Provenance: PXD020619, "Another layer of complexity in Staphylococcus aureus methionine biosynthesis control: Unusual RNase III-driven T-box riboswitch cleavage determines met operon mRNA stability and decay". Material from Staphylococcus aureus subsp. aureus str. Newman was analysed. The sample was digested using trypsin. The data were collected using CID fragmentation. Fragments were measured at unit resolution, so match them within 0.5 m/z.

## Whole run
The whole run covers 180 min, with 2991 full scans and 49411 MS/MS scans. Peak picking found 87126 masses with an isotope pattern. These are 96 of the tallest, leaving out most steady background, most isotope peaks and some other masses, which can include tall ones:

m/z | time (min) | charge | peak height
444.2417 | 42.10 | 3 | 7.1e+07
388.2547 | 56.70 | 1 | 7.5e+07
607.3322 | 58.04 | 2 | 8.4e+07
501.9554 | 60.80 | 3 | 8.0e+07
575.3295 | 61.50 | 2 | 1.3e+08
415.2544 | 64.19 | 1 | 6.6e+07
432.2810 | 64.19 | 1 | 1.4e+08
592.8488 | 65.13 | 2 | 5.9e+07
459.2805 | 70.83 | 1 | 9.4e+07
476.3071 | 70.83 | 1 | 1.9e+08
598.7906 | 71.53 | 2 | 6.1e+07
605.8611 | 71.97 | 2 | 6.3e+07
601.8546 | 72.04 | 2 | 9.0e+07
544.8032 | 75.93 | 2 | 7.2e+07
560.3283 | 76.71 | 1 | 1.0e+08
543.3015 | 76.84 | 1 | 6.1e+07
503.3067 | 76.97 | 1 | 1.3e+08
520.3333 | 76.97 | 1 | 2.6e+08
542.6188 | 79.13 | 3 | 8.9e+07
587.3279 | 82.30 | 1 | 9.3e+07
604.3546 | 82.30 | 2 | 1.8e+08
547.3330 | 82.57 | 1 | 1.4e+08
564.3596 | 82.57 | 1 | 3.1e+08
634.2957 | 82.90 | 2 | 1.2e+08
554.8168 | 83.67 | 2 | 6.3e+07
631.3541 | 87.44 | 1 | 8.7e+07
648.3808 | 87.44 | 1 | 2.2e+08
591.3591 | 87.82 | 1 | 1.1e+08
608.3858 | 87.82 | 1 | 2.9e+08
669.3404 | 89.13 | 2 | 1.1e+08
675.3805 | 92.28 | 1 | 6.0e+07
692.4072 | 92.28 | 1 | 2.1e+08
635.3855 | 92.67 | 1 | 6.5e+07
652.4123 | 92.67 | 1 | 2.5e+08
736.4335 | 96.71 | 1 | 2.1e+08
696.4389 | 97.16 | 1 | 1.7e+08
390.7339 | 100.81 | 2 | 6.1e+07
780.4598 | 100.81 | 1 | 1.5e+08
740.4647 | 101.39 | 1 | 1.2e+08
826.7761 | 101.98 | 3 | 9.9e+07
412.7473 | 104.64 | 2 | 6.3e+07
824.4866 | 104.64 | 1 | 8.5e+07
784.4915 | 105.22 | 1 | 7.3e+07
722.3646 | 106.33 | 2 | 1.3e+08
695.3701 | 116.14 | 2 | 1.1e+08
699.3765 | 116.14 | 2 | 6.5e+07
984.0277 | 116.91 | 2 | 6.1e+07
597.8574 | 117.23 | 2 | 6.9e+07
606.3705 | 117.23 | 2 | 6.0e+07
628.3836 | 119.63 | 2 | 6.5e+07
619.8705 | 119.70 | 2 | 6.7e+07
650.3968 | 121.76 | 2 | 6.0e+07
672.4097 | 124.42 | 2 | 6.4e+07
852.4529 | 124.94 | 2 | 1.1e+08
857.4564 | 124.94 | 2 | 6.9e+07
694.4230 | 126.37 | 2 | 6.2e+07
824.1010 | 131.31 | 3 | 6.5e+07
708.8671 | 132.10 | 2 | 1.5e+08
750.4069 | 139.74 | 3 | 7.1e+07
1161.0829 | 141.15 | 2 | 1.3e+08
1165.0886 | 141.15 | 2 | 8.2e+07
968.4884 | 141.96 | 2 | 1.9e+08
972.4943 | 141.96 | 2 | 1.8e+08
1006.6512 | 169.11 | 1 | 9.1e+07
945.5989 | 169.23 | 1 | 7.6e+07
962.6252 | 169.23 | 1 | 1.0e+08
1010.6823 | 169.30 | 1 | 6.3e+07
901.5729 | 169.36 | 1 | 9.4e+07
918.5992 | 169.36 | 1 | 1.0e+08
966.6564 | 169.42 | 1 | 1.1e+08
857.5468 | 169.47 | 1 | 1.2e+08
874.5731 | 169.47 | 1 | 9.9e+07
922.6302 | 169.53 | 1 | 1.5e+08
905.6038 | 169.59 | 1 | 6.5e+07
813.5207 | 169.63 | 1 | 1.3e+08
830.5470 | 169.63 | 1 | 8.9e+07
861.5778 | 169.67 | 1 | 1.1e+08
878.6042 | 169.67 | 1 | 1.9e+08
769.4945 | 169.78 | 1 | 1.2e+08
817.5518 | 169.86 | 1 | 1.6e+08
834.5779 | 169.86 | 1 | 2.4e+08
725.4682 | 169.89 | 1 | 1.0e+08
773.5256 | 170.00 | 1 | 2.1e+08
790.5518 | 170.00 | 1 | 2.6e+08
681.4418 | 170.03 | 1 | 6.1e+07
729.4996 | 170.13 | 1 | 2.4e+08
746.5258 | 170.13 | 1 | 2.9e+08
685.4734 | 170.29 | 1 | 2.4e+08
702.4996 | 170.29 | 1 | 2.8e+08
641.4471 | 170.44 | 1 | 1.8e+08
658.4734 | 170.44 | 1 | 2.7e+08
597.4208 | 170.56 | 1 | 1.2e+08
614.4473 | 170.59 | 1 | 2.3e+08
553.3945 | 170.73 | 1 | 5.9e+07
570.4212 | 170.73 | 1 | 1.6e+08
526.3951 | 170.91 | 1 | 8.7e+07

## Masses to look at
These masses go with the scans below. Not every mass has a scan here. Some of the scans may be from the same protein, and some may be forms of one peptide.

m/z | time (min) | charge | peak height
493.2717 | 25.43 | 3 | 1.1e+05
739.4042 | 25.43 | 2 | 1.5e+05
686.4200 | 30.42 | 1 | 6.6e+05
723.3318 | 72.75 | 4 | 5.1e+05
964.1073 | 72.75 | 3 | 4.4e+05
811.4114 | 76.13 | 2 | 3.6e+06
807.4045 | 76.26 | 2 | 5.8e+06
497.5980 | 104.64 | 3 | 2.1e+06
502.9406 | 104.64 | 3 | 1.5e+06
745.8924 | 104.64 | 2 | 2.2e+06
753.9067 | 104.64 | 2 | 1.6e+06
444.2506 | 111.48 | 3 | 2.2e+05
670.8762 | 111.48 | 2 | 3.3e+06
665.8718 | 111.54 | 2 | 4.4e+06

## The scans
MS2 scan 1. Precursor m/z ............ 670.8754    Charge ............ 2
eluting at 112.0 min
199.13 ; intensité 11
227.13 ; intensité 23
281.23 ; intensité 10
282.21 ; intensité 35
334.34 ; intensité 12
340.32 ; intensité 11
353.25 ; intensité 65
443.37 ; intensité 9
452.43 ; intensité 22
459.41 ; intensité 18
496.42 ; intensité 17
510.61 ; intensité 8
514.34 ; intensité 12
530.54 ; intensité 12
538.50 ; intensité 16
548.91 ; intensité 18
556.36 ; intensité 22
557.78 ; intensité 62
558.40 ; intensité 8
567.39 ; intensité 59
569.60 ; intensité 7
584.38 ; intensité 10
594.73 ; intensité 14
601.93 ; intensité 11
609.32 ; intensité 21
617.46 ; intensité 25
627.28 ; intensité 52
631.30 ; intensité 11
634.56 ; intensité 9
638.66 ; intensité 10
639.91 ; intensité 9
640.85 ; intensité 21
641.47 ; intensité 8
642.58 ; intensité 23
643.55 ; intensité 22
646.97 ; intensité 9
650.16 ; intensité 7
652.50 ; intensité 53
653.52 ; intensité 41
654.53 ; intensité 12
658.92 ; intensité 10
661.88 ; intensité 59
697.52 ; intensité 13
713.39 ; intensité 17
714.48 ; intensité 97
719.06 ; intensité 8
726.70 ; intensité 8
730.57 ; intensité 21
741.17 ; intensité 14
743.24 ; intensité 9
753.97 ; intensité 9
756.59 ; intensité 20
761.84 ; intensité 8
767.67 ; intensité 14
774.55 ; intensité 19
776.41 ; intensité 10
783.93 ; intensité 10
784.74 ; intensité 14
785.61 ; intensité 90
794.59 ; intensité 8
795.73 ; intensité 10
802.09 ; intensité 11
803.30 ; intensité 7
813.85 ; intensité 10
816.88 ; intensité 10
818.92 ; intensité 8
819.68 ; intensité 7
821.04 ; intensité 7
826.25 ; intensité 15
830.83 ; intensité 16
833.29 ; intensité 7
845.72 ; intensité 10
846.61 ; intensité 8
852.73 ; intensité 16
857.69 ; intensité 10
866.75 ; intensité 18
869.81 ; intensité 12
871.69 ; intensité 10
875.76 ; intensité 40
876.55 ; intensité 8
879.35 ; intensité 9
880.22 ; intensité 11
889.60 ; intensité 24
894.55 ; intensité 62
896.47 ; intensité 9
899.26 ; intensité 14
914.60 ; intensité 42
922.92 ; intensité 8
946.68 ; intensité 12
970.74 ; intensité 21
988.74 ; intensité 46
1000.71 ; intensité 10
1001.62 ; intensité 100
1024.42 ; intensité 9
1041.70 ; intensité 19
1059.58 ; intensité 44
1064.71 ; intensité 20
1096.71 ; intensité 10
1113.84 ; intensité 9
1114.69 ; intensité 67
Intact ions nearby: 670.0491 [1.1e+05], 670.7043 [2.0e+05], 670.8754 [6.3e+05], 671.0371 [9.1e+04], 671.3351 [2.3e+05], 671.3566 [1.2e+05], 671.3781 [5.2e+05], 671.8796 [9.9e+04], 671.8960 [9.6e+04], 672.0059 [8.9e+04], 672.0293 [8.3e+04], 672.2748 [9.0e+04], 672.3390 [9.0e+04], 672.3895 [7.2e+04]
Interpretation: LLLSEAFDVAPR[Label:13C(6)15N(4)]
Reliability: 99%
Protein: L-lactate dehydrogenase 1 (ldh1, A6QDL6)
Explained peaks:
1001.62,y9
714.48,y6
785.61,y7
1114.69,y10
353.25,y3
557.78,y10++
661.88,prec-H2O++
567.39,y5
627.28,b6
988.74,b9
1059.58,b10
914.60,y8
282.21,y2
889.60,b8
227.13,b2
452.43,y4
556.36,b5
756.59,b7-H2O
774.55,b7
1041.70,b10-H2O
538.50,b5-H2O
199.13,a2
340.32,b3

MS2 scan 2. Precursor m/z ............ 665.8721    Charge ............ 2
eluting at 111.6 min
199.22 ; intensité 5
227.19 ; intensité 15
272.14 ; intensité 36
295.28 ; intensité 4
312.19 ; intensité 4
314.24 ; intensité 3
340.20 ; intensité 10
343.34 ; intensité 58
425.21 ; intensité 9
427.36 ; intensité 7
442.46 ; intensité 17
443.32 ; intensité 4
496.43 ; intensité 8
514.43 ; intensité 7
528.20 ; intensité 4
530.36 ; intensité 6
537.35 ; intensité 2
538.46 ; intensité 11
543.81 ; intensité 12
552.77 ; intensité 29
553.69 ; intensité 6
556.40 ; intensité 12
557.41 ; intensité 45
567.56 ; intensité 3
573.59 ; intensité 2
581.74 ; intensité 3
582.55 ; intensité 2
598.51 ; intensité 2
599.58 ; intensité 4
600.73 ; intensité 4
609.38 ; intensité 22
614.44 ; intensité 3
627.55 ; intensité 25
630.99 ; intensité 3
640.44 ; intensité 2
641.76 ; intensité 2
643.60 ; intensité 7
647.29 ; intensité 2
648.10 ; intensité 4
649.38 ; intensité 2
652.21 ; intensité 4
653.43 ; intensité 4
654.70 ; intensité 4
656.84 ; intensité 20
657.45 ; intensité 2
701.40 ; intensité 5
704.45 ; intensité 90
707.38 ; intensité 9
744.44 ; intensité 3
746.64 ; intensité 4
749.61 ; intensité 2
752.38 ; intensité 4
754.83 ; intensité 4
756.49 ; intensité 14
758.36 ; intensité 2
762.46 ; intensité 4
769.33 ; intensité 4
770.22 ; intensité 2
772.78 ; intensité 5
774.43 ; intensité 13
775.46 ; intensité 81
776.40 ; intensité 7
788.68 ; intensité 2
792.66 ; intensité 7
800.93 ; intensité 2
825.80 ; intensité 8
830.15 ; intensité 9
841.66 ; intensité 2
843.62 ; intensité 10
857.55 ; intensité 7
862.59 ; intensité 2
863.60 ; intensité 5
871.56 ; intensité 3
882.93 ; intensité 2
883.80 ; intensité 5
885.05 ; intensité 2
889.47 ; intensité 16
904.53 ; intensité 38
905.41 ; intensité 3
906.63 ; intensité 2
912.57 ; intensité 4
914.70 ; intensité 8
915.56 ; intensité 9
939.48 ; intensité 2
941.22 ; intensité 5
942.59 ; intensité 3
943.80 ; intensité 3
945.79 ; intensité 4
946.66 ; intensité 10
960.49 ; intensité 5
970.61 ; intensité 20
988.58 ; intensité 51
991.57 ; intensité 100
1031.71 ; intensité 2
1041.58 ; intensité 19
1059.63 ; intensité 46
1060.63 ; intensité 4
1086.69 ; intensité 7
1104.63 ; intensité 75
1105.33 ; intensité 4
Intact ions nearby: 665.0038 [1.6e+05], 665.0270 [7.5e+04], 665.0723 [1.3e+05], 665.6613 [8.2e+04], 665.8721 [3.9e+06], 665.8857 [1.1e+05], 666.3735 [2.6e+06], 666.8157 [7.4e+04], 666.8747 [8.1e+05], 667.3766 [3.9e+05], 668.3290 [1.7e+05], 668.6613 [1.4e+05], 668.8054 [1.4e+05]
Relative to scan 1, this peptide measures about 10.01 Da lighter. The peaks in common include scan 1's b2, b3, b5, b6, b7, b8, b9 and b10. Shifted by that mass: that scan's y2 to 272.14, y3 to 343.34, y4 to 442.46, y5 to 557.41, y6 to 704.45.
Interpretation: LLLSEAFDVAPR
Reliability: 99%
Protein: L-lactate dehydrogenase 1 (ldh1, A6QDL6)
Explained peaks:
991.57,y9
704.45,y6
775.46,y7
1104.63,y10
343.34,y3
988.58,b9
1059.63,b10
557.41,y5
904.53,y8
272.14,y2
552.77,y10++
627.55,b6
609.38,b6-H2O or y11++
656.84,prec-H2O++
970.61,b9-H2O
1041.58,b10-H2O
442.46,y4
889.47,b8
227.19,b2
756.49,b7-H2O
774.43,b7
543.81,y10-H2O++
556.40,b5
538.46,b5-H2O
340.20,b3
1086.69,y10-H2O
776.40,y7 iso1
427.36,b4
199.22,a2
1060.63,b10 iso1
443.32,y4 iso1
871.56,b8-H2O
905.41,y8 iso1

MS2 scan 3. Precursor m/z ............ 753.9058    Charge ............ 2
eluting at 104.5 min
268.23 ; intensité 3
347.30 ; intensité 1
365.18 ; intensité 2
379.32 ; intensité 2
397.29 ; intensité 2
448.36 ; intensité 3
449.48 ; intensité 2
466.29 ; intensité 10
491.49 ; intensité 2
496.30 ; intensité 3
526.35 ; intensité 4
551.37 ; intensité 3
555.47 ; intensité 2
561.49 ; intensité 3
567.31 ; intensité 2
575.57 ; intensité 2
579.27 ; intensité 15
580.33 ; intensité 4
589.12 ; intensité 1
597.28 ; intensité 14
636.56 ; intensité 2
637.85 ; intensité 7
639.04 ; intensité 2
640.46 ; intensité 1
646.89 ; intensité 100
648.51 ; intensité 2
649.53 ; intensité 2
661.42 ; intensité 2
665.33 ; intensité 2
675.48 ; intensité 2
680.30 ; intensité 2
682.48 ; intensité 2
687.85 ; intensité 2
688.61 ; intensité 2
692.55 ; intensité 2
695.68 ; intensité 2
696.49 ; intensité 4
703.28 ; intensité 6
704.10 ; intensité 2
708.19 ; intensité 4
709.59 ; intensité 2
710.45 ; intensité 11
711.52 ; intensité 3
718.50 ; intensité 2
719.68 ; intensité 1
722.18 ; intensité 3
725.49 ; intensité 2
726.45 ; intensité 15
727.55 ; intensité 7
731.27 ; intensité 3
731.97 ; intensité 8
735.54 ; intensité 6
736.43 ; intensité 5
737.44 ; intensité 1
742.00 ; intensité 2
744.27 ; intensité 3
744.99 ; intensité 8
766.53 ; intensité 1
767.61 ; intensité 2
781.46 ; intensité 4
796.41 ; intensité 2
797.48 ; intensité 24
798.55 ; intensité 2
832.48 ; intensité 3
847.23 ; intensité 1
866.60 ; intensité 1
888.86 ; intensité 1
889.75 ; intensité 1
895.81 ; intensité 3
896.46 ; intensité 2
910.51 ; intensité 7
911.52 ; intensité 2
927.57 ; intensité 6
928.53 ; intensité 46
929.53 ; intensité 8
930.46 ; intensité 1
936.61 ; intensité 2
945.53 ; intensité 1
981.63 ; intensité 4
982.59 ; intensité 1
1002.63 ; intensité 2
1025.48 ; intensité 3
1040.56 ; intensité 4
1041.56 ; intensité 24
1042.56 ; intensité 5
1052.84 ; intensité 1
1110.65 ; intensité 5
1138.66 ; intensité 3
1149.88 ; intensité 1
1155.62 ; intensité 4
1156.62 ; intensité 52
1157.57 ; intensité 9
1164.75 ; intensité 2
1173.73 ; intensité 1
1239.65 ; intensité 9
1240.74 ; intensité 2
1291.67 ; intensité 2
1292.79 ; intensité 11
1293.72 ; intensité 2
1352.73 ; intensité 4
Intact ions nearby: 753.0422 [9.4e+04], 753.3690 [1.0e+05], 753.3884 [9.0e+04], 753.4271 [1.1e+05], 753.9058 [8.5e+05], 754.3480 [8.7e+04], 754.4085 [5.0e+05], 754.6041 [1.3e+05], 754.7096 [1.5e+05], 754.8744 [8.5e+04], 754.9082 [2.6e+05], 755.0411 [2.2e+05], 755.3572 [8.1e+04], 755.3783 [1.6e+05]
Interpretation: TLK[Label:13C(6)15N(2)]DIMAEAEELK[Label:13C(6)15N(2)]
Reliability: 99%
Protein: L-lactate dehydrogenase 1 (ldh1, A6QDL6)
Explained peaks:
646.89,y11++
1156.62,y10
928.53,y8
797.48,y7
1041.56,y9
726.45,y6
579.27,b5 or y10++
597.28,y5
710.45,b6
1292.79,y11
466.29,b4
1157.57,y10 iso1
1239.65,b11
744.99,prec-H2O++
929.53,y8 iso1
727.55,y6 iso1
1042.56,y9 iso1
1110.65,b10
781.46,b7
526.35,y4
981.63,b9
1352.73,b12
268.23,y2
561.49,b5-H2O
1138.66,y10-H2O
551.37,a5
448.36,b4-H2O
711.52,b6 iso1
1240.74,b11 iso1
682.48,a6
1293.72,y11 iso1
798.55,y7 iso1
982.59,b9 iso1

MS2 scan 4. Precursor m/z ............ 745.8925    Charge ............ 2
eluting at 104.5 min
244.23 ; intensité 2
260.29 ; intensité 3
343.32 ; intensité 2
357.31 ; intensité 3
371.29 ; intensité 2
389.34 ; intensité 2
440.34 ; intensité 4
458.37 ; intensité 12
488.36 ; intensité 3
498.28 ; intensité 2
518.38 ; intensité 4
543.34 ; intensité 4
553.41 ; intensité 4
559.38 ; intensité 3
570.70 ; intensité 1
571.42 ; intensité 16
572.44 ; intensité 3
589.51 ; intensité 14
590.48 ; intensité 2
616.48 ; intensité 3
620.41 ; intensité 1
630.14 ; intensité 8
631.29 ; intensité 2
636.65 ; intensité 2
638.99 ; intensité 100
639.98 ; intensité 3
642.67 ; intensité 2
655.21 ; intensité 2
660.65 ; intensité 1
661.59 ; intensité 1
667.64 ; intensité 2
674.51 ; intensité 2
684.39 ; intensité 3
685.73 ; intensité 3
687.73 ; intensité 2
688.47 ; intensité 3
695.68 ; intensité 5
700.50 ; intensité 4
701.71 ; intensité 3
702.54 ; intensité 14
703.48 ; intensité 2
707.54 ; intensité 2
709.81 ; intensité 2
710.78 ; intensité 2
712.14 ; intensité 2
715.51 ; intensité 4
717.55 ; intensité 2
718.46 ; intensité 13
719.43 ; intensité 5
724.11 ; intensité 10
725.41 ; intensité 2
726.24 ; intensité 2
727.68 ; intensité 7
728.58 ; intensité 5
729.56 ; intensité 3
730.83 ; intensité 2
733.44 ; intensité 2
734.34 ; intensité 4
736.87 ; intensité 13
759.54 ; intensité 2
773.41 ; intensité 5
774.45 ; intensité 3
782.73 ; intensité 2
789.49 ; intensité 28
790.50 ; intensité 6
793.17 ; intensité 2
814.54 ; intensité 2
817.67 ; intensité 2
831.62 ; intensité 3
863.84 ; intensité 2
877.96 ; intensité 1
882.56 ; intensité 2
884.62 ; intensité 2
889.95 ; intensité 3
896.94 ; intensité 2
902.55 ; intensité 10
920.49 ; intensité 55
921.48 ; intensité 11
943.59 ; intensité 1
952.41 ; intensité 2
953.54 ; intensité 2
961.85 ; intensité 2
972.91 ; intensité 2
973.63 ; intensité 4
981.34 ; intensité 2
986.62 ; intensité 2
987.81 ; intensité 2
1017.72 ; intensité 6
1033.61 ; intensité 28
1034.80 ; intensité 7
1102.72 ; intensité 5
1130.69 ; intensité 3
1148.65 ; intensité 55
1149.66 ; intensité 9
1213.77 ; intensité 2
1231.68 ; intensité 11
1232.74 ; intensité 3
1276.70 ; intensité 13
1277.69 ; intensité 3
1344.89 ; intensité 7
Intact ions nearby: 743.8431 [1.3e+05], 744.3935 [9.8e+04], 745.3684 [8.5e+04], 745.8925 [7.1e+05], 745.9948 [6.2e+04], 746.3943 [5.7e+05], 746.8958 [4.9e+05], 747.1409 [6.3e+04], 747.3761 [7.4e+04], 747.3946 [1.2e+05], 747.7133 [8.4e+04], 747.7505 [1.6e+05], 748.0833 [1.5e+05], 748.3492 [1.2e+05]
Interpretation: TLKDIMAEAEELK
Reliability: 99%
Protein: L-lactate dehydrogenase 1 (ldh1, A6QDL6)
Explained peaks:
638.99,y11++
1148.65,y10
920.49,y8
1033.61,y9
789.49,y7
571.42,b5
702.54,b6
589.51,y5
718.46,y6
1276.70,y11
736.87,prec-H2O++
458.37,b4
921.48,y8 iso1
1231.68,b11
902.55,b8
1149.66,y10 iso1
1344.89,b12
1034.80,y9 iso1
790.50,y7 iso1
719.43,y6 iso1
1102.72,b10
700.50,y6-H2O
973.63,b9
518.38,y4
440.34,b4-H2O
553.41,b5-H2O
260.29,y2
1130.69,y10-H2O
1277.69,y11 iso1
1232.74,b11 iso1
684.39,b6-H2O
389.34,y3
703.48,b6 iso1
674.51,a6
371.29,y3-H2O
590.48,y5 iso1

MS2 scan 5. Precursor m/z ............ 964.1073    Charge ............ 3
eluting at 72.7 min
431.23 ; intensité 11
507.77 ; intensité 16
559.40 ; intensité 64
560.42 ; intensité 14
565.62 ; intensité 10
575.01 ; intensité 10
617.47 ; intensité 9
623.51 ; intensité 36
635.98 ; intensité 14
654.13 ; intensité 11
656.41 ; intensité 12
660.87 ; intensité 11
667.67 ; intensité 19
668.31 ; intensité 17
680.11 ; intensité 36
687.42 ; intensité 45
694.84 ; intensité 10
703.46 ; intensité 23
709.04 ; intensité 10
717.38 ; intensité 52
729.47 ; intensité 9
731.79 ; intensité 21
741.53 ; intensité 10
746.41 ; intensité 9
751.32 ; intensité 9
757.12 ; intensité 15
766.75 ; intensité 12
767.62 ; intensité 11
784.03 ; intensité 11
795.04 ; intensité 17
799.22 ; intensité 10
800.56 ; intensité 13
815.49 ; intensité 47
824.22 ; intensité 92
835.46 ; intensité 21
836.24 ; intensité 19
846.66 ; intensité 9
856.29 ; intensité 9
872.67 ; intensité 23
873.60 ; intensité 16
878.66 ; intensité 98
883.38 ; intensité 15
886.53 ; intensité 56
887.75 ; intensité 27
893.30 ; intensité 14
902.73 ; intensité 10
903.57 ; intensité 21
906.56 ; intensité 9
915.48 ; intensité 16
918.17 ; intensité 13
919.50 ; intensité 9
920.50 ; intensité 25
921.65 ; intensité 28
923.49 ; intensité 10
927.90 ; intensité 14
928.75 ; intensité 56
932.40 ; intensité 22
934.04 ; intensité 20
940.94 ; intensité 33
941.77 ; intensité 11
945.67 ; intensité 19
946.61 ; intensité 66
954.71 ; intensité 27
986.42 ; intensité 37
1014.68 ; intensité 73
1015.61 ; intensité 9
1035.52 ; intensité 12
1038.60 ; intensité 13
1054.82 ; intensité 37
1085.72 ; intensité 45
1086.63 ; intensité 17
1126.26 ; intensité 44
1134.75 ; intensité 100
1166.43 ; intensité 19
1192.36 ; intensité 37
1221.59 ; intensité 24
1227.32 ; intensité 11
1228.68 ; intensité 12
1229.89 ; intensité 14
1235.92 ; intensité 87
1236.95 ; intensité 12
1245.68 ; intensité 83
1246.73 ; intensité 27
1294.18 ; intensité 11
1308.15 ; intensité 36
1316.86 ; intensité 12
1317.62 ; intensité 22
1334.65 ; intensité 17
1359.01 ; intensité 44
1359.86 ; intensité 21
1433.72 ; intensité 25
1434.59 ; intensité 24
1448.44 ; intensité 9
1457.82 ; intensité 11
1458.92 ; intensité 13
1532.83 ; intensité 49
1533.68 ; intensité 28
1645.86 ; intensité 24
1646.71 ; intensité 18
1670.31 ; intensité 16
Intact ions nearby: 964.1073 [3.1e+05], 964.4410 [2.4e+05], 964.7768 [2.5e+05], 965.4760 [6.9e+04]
Interpretation: AGEYSDC[Carbamidomethyl]HDADLVVIC[Carbamidomethyl]AGAAQKPGETR
Reliability: 99%
Protein: L-lactate dehydrogenase 1 (ldh1, A6QDL6)
Explained peaks:
1134.75,y21++
878.66,y24+++
1235.92,y23++
1245.68,y12
1014.68,y10
559.40,y5
886.53,y8
928.75,y18++
717.38,b13++
1532.83,b14
815.49,y7
687.42,y6
1085.72,y11
1359.01,b26++
1054.82,y20++
1192.36,y22++
986.42,y19++
680.11,y13++
1308.15,b25++
623.51,b6 or y12++
1533.68,b14 iso1
1246.73,y12 iso1
1433.72,b13
920.50,b8
1434.59,b13 iso1
1645.86,b15
1221.59,b11
903.57,b16++
835.46,y16++
1646.71,b15 iso1
1334.65,b12
1086.63,y11 iso1
757.12,y21+++
560.42,y5 iso1
893.30,y17++
1038.60,b20++
1458.92,y14 iso1
1035.52,b9
1228.68,y12-NH3
1457.82,y14
729.47,y14++
1015.61,y10 iso1

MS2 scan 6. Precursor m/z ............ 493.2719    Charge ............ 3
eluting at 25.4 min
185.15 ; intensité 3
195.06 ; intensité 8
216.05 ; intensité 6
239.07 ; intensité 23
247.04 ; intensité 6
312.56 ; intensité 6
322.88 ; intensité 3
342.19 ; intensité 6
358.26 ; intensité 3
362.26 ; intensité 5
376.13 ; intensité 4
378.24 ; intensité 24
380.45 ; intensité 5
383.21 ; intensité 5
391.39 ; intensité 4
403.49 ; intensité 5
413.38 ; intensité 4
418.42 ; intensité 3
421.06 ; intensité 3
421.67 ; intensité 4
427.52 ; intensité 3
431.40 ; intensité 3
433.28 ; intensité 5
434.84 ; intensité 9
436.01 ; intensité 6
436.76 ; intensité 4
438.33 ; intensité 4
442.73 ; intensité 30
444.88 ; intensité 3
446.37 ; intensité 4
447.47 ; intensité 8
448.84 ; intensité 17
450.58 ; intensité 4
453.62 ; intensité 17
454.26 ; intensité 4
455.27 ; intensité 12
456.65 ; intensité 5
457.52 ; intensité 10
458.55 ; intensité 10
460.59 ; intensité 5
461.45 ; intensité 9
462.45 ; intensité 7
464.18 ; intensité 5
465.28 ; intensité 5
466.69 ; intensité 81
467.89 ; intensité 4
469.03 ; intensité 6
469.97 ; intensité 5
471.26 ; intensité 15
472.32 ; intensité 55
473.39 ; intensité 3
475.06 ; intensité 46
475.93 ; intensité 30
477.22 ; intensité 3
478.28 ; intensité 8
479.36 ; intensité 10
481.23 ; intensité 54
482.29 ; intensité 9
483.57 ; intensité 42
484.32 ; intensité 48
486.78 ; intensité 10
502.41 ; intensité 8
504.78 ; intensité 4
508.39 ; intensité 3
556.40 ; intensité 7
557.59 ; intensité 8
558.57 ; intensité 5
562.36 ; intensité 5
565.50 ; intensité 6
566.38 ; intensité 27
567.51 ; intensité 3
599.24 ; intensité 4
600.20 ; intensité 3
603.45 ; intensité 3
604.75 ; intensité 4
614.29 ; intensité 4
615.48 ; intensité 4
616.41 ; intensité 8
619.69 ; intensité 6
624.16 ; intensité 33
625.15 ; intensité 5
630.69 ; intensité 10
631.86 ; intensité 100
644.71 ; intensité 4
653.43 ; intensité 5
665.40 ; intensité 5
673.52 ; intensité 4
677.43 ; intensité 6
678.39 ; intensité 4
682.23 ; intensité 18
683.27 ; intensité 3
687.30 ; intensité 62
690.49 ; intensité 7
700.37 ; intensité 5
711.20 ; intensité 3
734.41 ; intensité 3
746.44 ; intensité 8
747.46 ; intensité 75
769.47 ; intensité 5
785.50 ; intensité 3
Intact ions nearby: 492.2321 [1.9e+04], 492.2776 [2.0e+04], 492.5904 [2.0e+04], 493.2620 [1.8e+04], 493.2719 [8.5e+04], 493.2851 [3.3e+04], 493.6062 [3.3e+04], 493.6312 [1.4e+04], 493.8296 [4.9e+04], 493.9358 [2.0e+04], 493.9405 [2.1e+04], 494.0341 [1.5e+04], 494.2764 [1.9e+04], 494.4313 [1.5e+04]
Interpretation: NTMQAATK[Label:13C(6)15N(2)]PGITTK[Label:13C(6)15N(2)]
Reliability: 99%
Protein: Methionine aminopeptidase (map, P0A078)
Explained peaks:
631.86,y12++
466.69,y9++
475.06,b4
624.16,y6
566.38,y11++
378.24,y11+++
239.07,y2-NH3
682.23,y13++
216.05,b2
625.15,y6 iso1

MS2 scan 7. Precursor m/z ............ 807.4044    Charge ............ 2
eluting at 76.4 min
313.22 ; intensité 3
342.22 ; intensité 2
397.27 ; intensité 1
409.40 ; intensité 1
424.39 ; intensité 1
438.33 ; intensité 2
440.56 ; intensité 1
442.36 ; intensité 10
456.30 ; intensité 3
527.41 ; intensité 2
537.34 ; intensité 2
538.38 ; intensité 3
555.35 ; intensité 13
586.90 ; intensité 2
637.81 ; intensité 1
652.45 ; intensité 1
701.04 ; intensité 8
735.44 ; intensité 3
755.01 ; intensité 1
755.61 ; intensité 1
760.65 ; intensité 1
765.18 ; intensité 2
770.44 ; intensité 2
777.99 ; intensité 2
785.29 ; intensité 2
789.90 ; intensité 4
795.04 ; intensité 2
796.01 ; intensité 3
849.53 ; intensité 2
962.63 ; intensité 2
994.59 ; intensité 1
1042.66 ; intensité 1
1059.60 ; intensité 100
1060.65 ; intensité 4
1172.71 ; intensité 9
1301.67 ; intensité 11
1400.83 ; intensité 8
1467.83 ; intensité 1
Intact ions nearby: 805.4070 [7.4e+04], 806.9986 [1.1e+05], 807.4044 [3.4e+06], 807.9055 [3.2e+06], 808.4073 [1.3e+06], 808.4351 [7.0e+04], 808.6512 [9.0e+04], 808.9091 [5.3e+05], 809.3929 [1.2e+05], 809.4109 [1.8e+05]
Interpretation: NVVEIPLNDEEQSK
Reliability: 99%
Protein: L-lactate dehydrogenase 1 (ldh1, A6QDL6)
Explained peaks:
1059.60,y9
555.35,b5
1301.67,y11
442.36,b4
1172.71,y10
701.04,y12++
1400.83,y12
1060.65,y9 iso1
735.44,y6
538.38,b5-NH3
313.22,b3
537.34,b5-H2O
962.63,y8
1467.83,b13
994.59,b9

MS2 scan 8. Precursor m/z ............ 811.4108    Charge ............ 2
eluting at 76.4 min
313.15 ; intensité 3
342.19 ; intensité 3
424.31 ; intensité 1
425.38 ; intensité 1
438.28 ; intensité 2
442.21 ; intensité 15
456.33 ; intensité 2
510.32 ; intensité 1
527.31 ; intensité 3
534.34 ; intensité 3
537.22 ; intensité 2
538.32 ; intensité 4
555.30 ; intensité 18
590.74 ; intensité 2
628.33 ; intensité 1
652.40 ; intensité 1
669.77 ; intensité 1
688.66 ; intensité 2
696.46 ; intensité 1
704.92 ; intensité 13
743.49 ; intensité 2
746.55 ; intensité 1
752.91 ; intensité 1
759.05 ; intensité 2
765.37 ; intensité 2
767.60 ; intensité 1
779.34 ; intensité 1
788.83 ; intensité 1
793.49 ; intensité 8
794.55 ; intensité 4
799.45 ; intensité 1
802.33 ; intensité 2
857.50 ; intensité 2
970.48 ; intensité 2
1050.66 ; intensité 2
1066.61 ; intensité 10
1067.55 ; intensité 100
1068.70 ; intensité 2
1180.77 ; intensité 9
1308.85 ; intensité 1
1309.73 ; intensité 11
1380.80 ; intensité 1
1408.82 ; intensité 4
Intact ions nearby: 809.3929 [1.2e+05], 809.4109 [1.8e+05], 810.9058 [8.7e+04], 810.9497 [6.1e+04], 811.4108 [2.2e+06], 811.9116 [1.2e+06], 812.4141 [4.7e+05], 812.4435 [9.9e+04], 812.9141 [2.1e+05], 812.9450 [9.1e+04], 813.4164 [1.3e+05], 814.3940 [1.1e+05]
Against scan 7, the neutral mass is about 8.01 Da heavier. The peaks in common include that scan's b3, b4 and b5. Moved by the same mass: scan 7's y8 to 970.48, y9 to 1067.55, y10 to 1180.77, y11 to 1309.73, y12 to 1408.82.
Interpretation: NVVEIPLNDEEQSK[Label:13C(6)15N(2)]
Reliability: 99%
Protein: L-lactate dehydrogenase 1 (ldh1, A6QDL6)
Explained peaks:
1067.55,y9
555.30,b5
442.21,b4
704.92,y12++
1309.73,y11
1180.77,y10
538.32,b5-NH3
1408.82,y12
313.15,b3
527.31,a5
534.34,y9++
970.48,y8
857.50,y7
1068.70,y9 iso1

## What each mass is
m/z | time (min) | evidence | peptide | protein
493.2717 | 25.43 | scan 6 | NTMQAATK[Label:13C(6)15N(2)]PGITTK[Label:13C(6)15N(2)] | map
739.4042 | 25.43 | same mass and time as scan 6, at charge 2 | NTMQAATK[Label:13C(6)15N(2)]PGITTK[Label:13C(6)15N(2)] | map
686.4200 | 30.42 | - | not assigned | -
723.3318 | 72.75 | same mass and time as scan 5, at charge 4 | AGEYSDC[Carbamidomethyl]HDADLVVIC[Carbamidomethyl]AGAAQKPGETR | ldh1
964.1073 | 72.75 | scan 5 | AGEYSDC[Carbamidomethyl]HDADLVVIC[Carbamidomethyl]AGAAQKPGETR | ldh1
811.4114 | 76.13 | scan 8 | NVVEIPLNDEEQSK[Label:13C(6)15N(2)] | ldh1
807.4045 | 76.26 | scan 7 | NVVEIPLNDEEQSK | ldh1
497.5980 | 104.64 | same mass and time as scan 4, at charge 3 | TLKDIMAEAEELK | ldh1
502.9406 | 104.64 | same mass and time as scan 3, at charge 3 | TLK[Label:13C(6)15N(2)]DIMAEAEELK[Label:13C(6)15N(2)] | ldh1
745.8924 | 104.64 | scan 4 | TLKDIMAEAEELK | ldh1
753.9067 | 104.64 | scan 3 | TLK[Label:13C(6)15N(2)]DIMAEAEELK[Label:13C(6)15N(2)] | ldh1
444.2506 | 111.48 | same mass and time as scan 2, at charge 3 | LLLSEAFDVAPR | ldh1
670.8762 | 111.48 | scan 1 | LLLSEAFDVAPR[Label:13C(6)15N(4)] | ldh1
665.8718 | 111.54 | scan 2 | LLLSEAFDVAPR | ldh1

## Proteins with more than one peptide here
- Scans 1, 2, 3, 4, 5, 7 and 8: 4 peptides of L-lactate dehydrogenase 1 (ldh1, A6QDL6). These scans cover residues 66-92, 158-169, 285-298 and 305-317 of its 317 residues.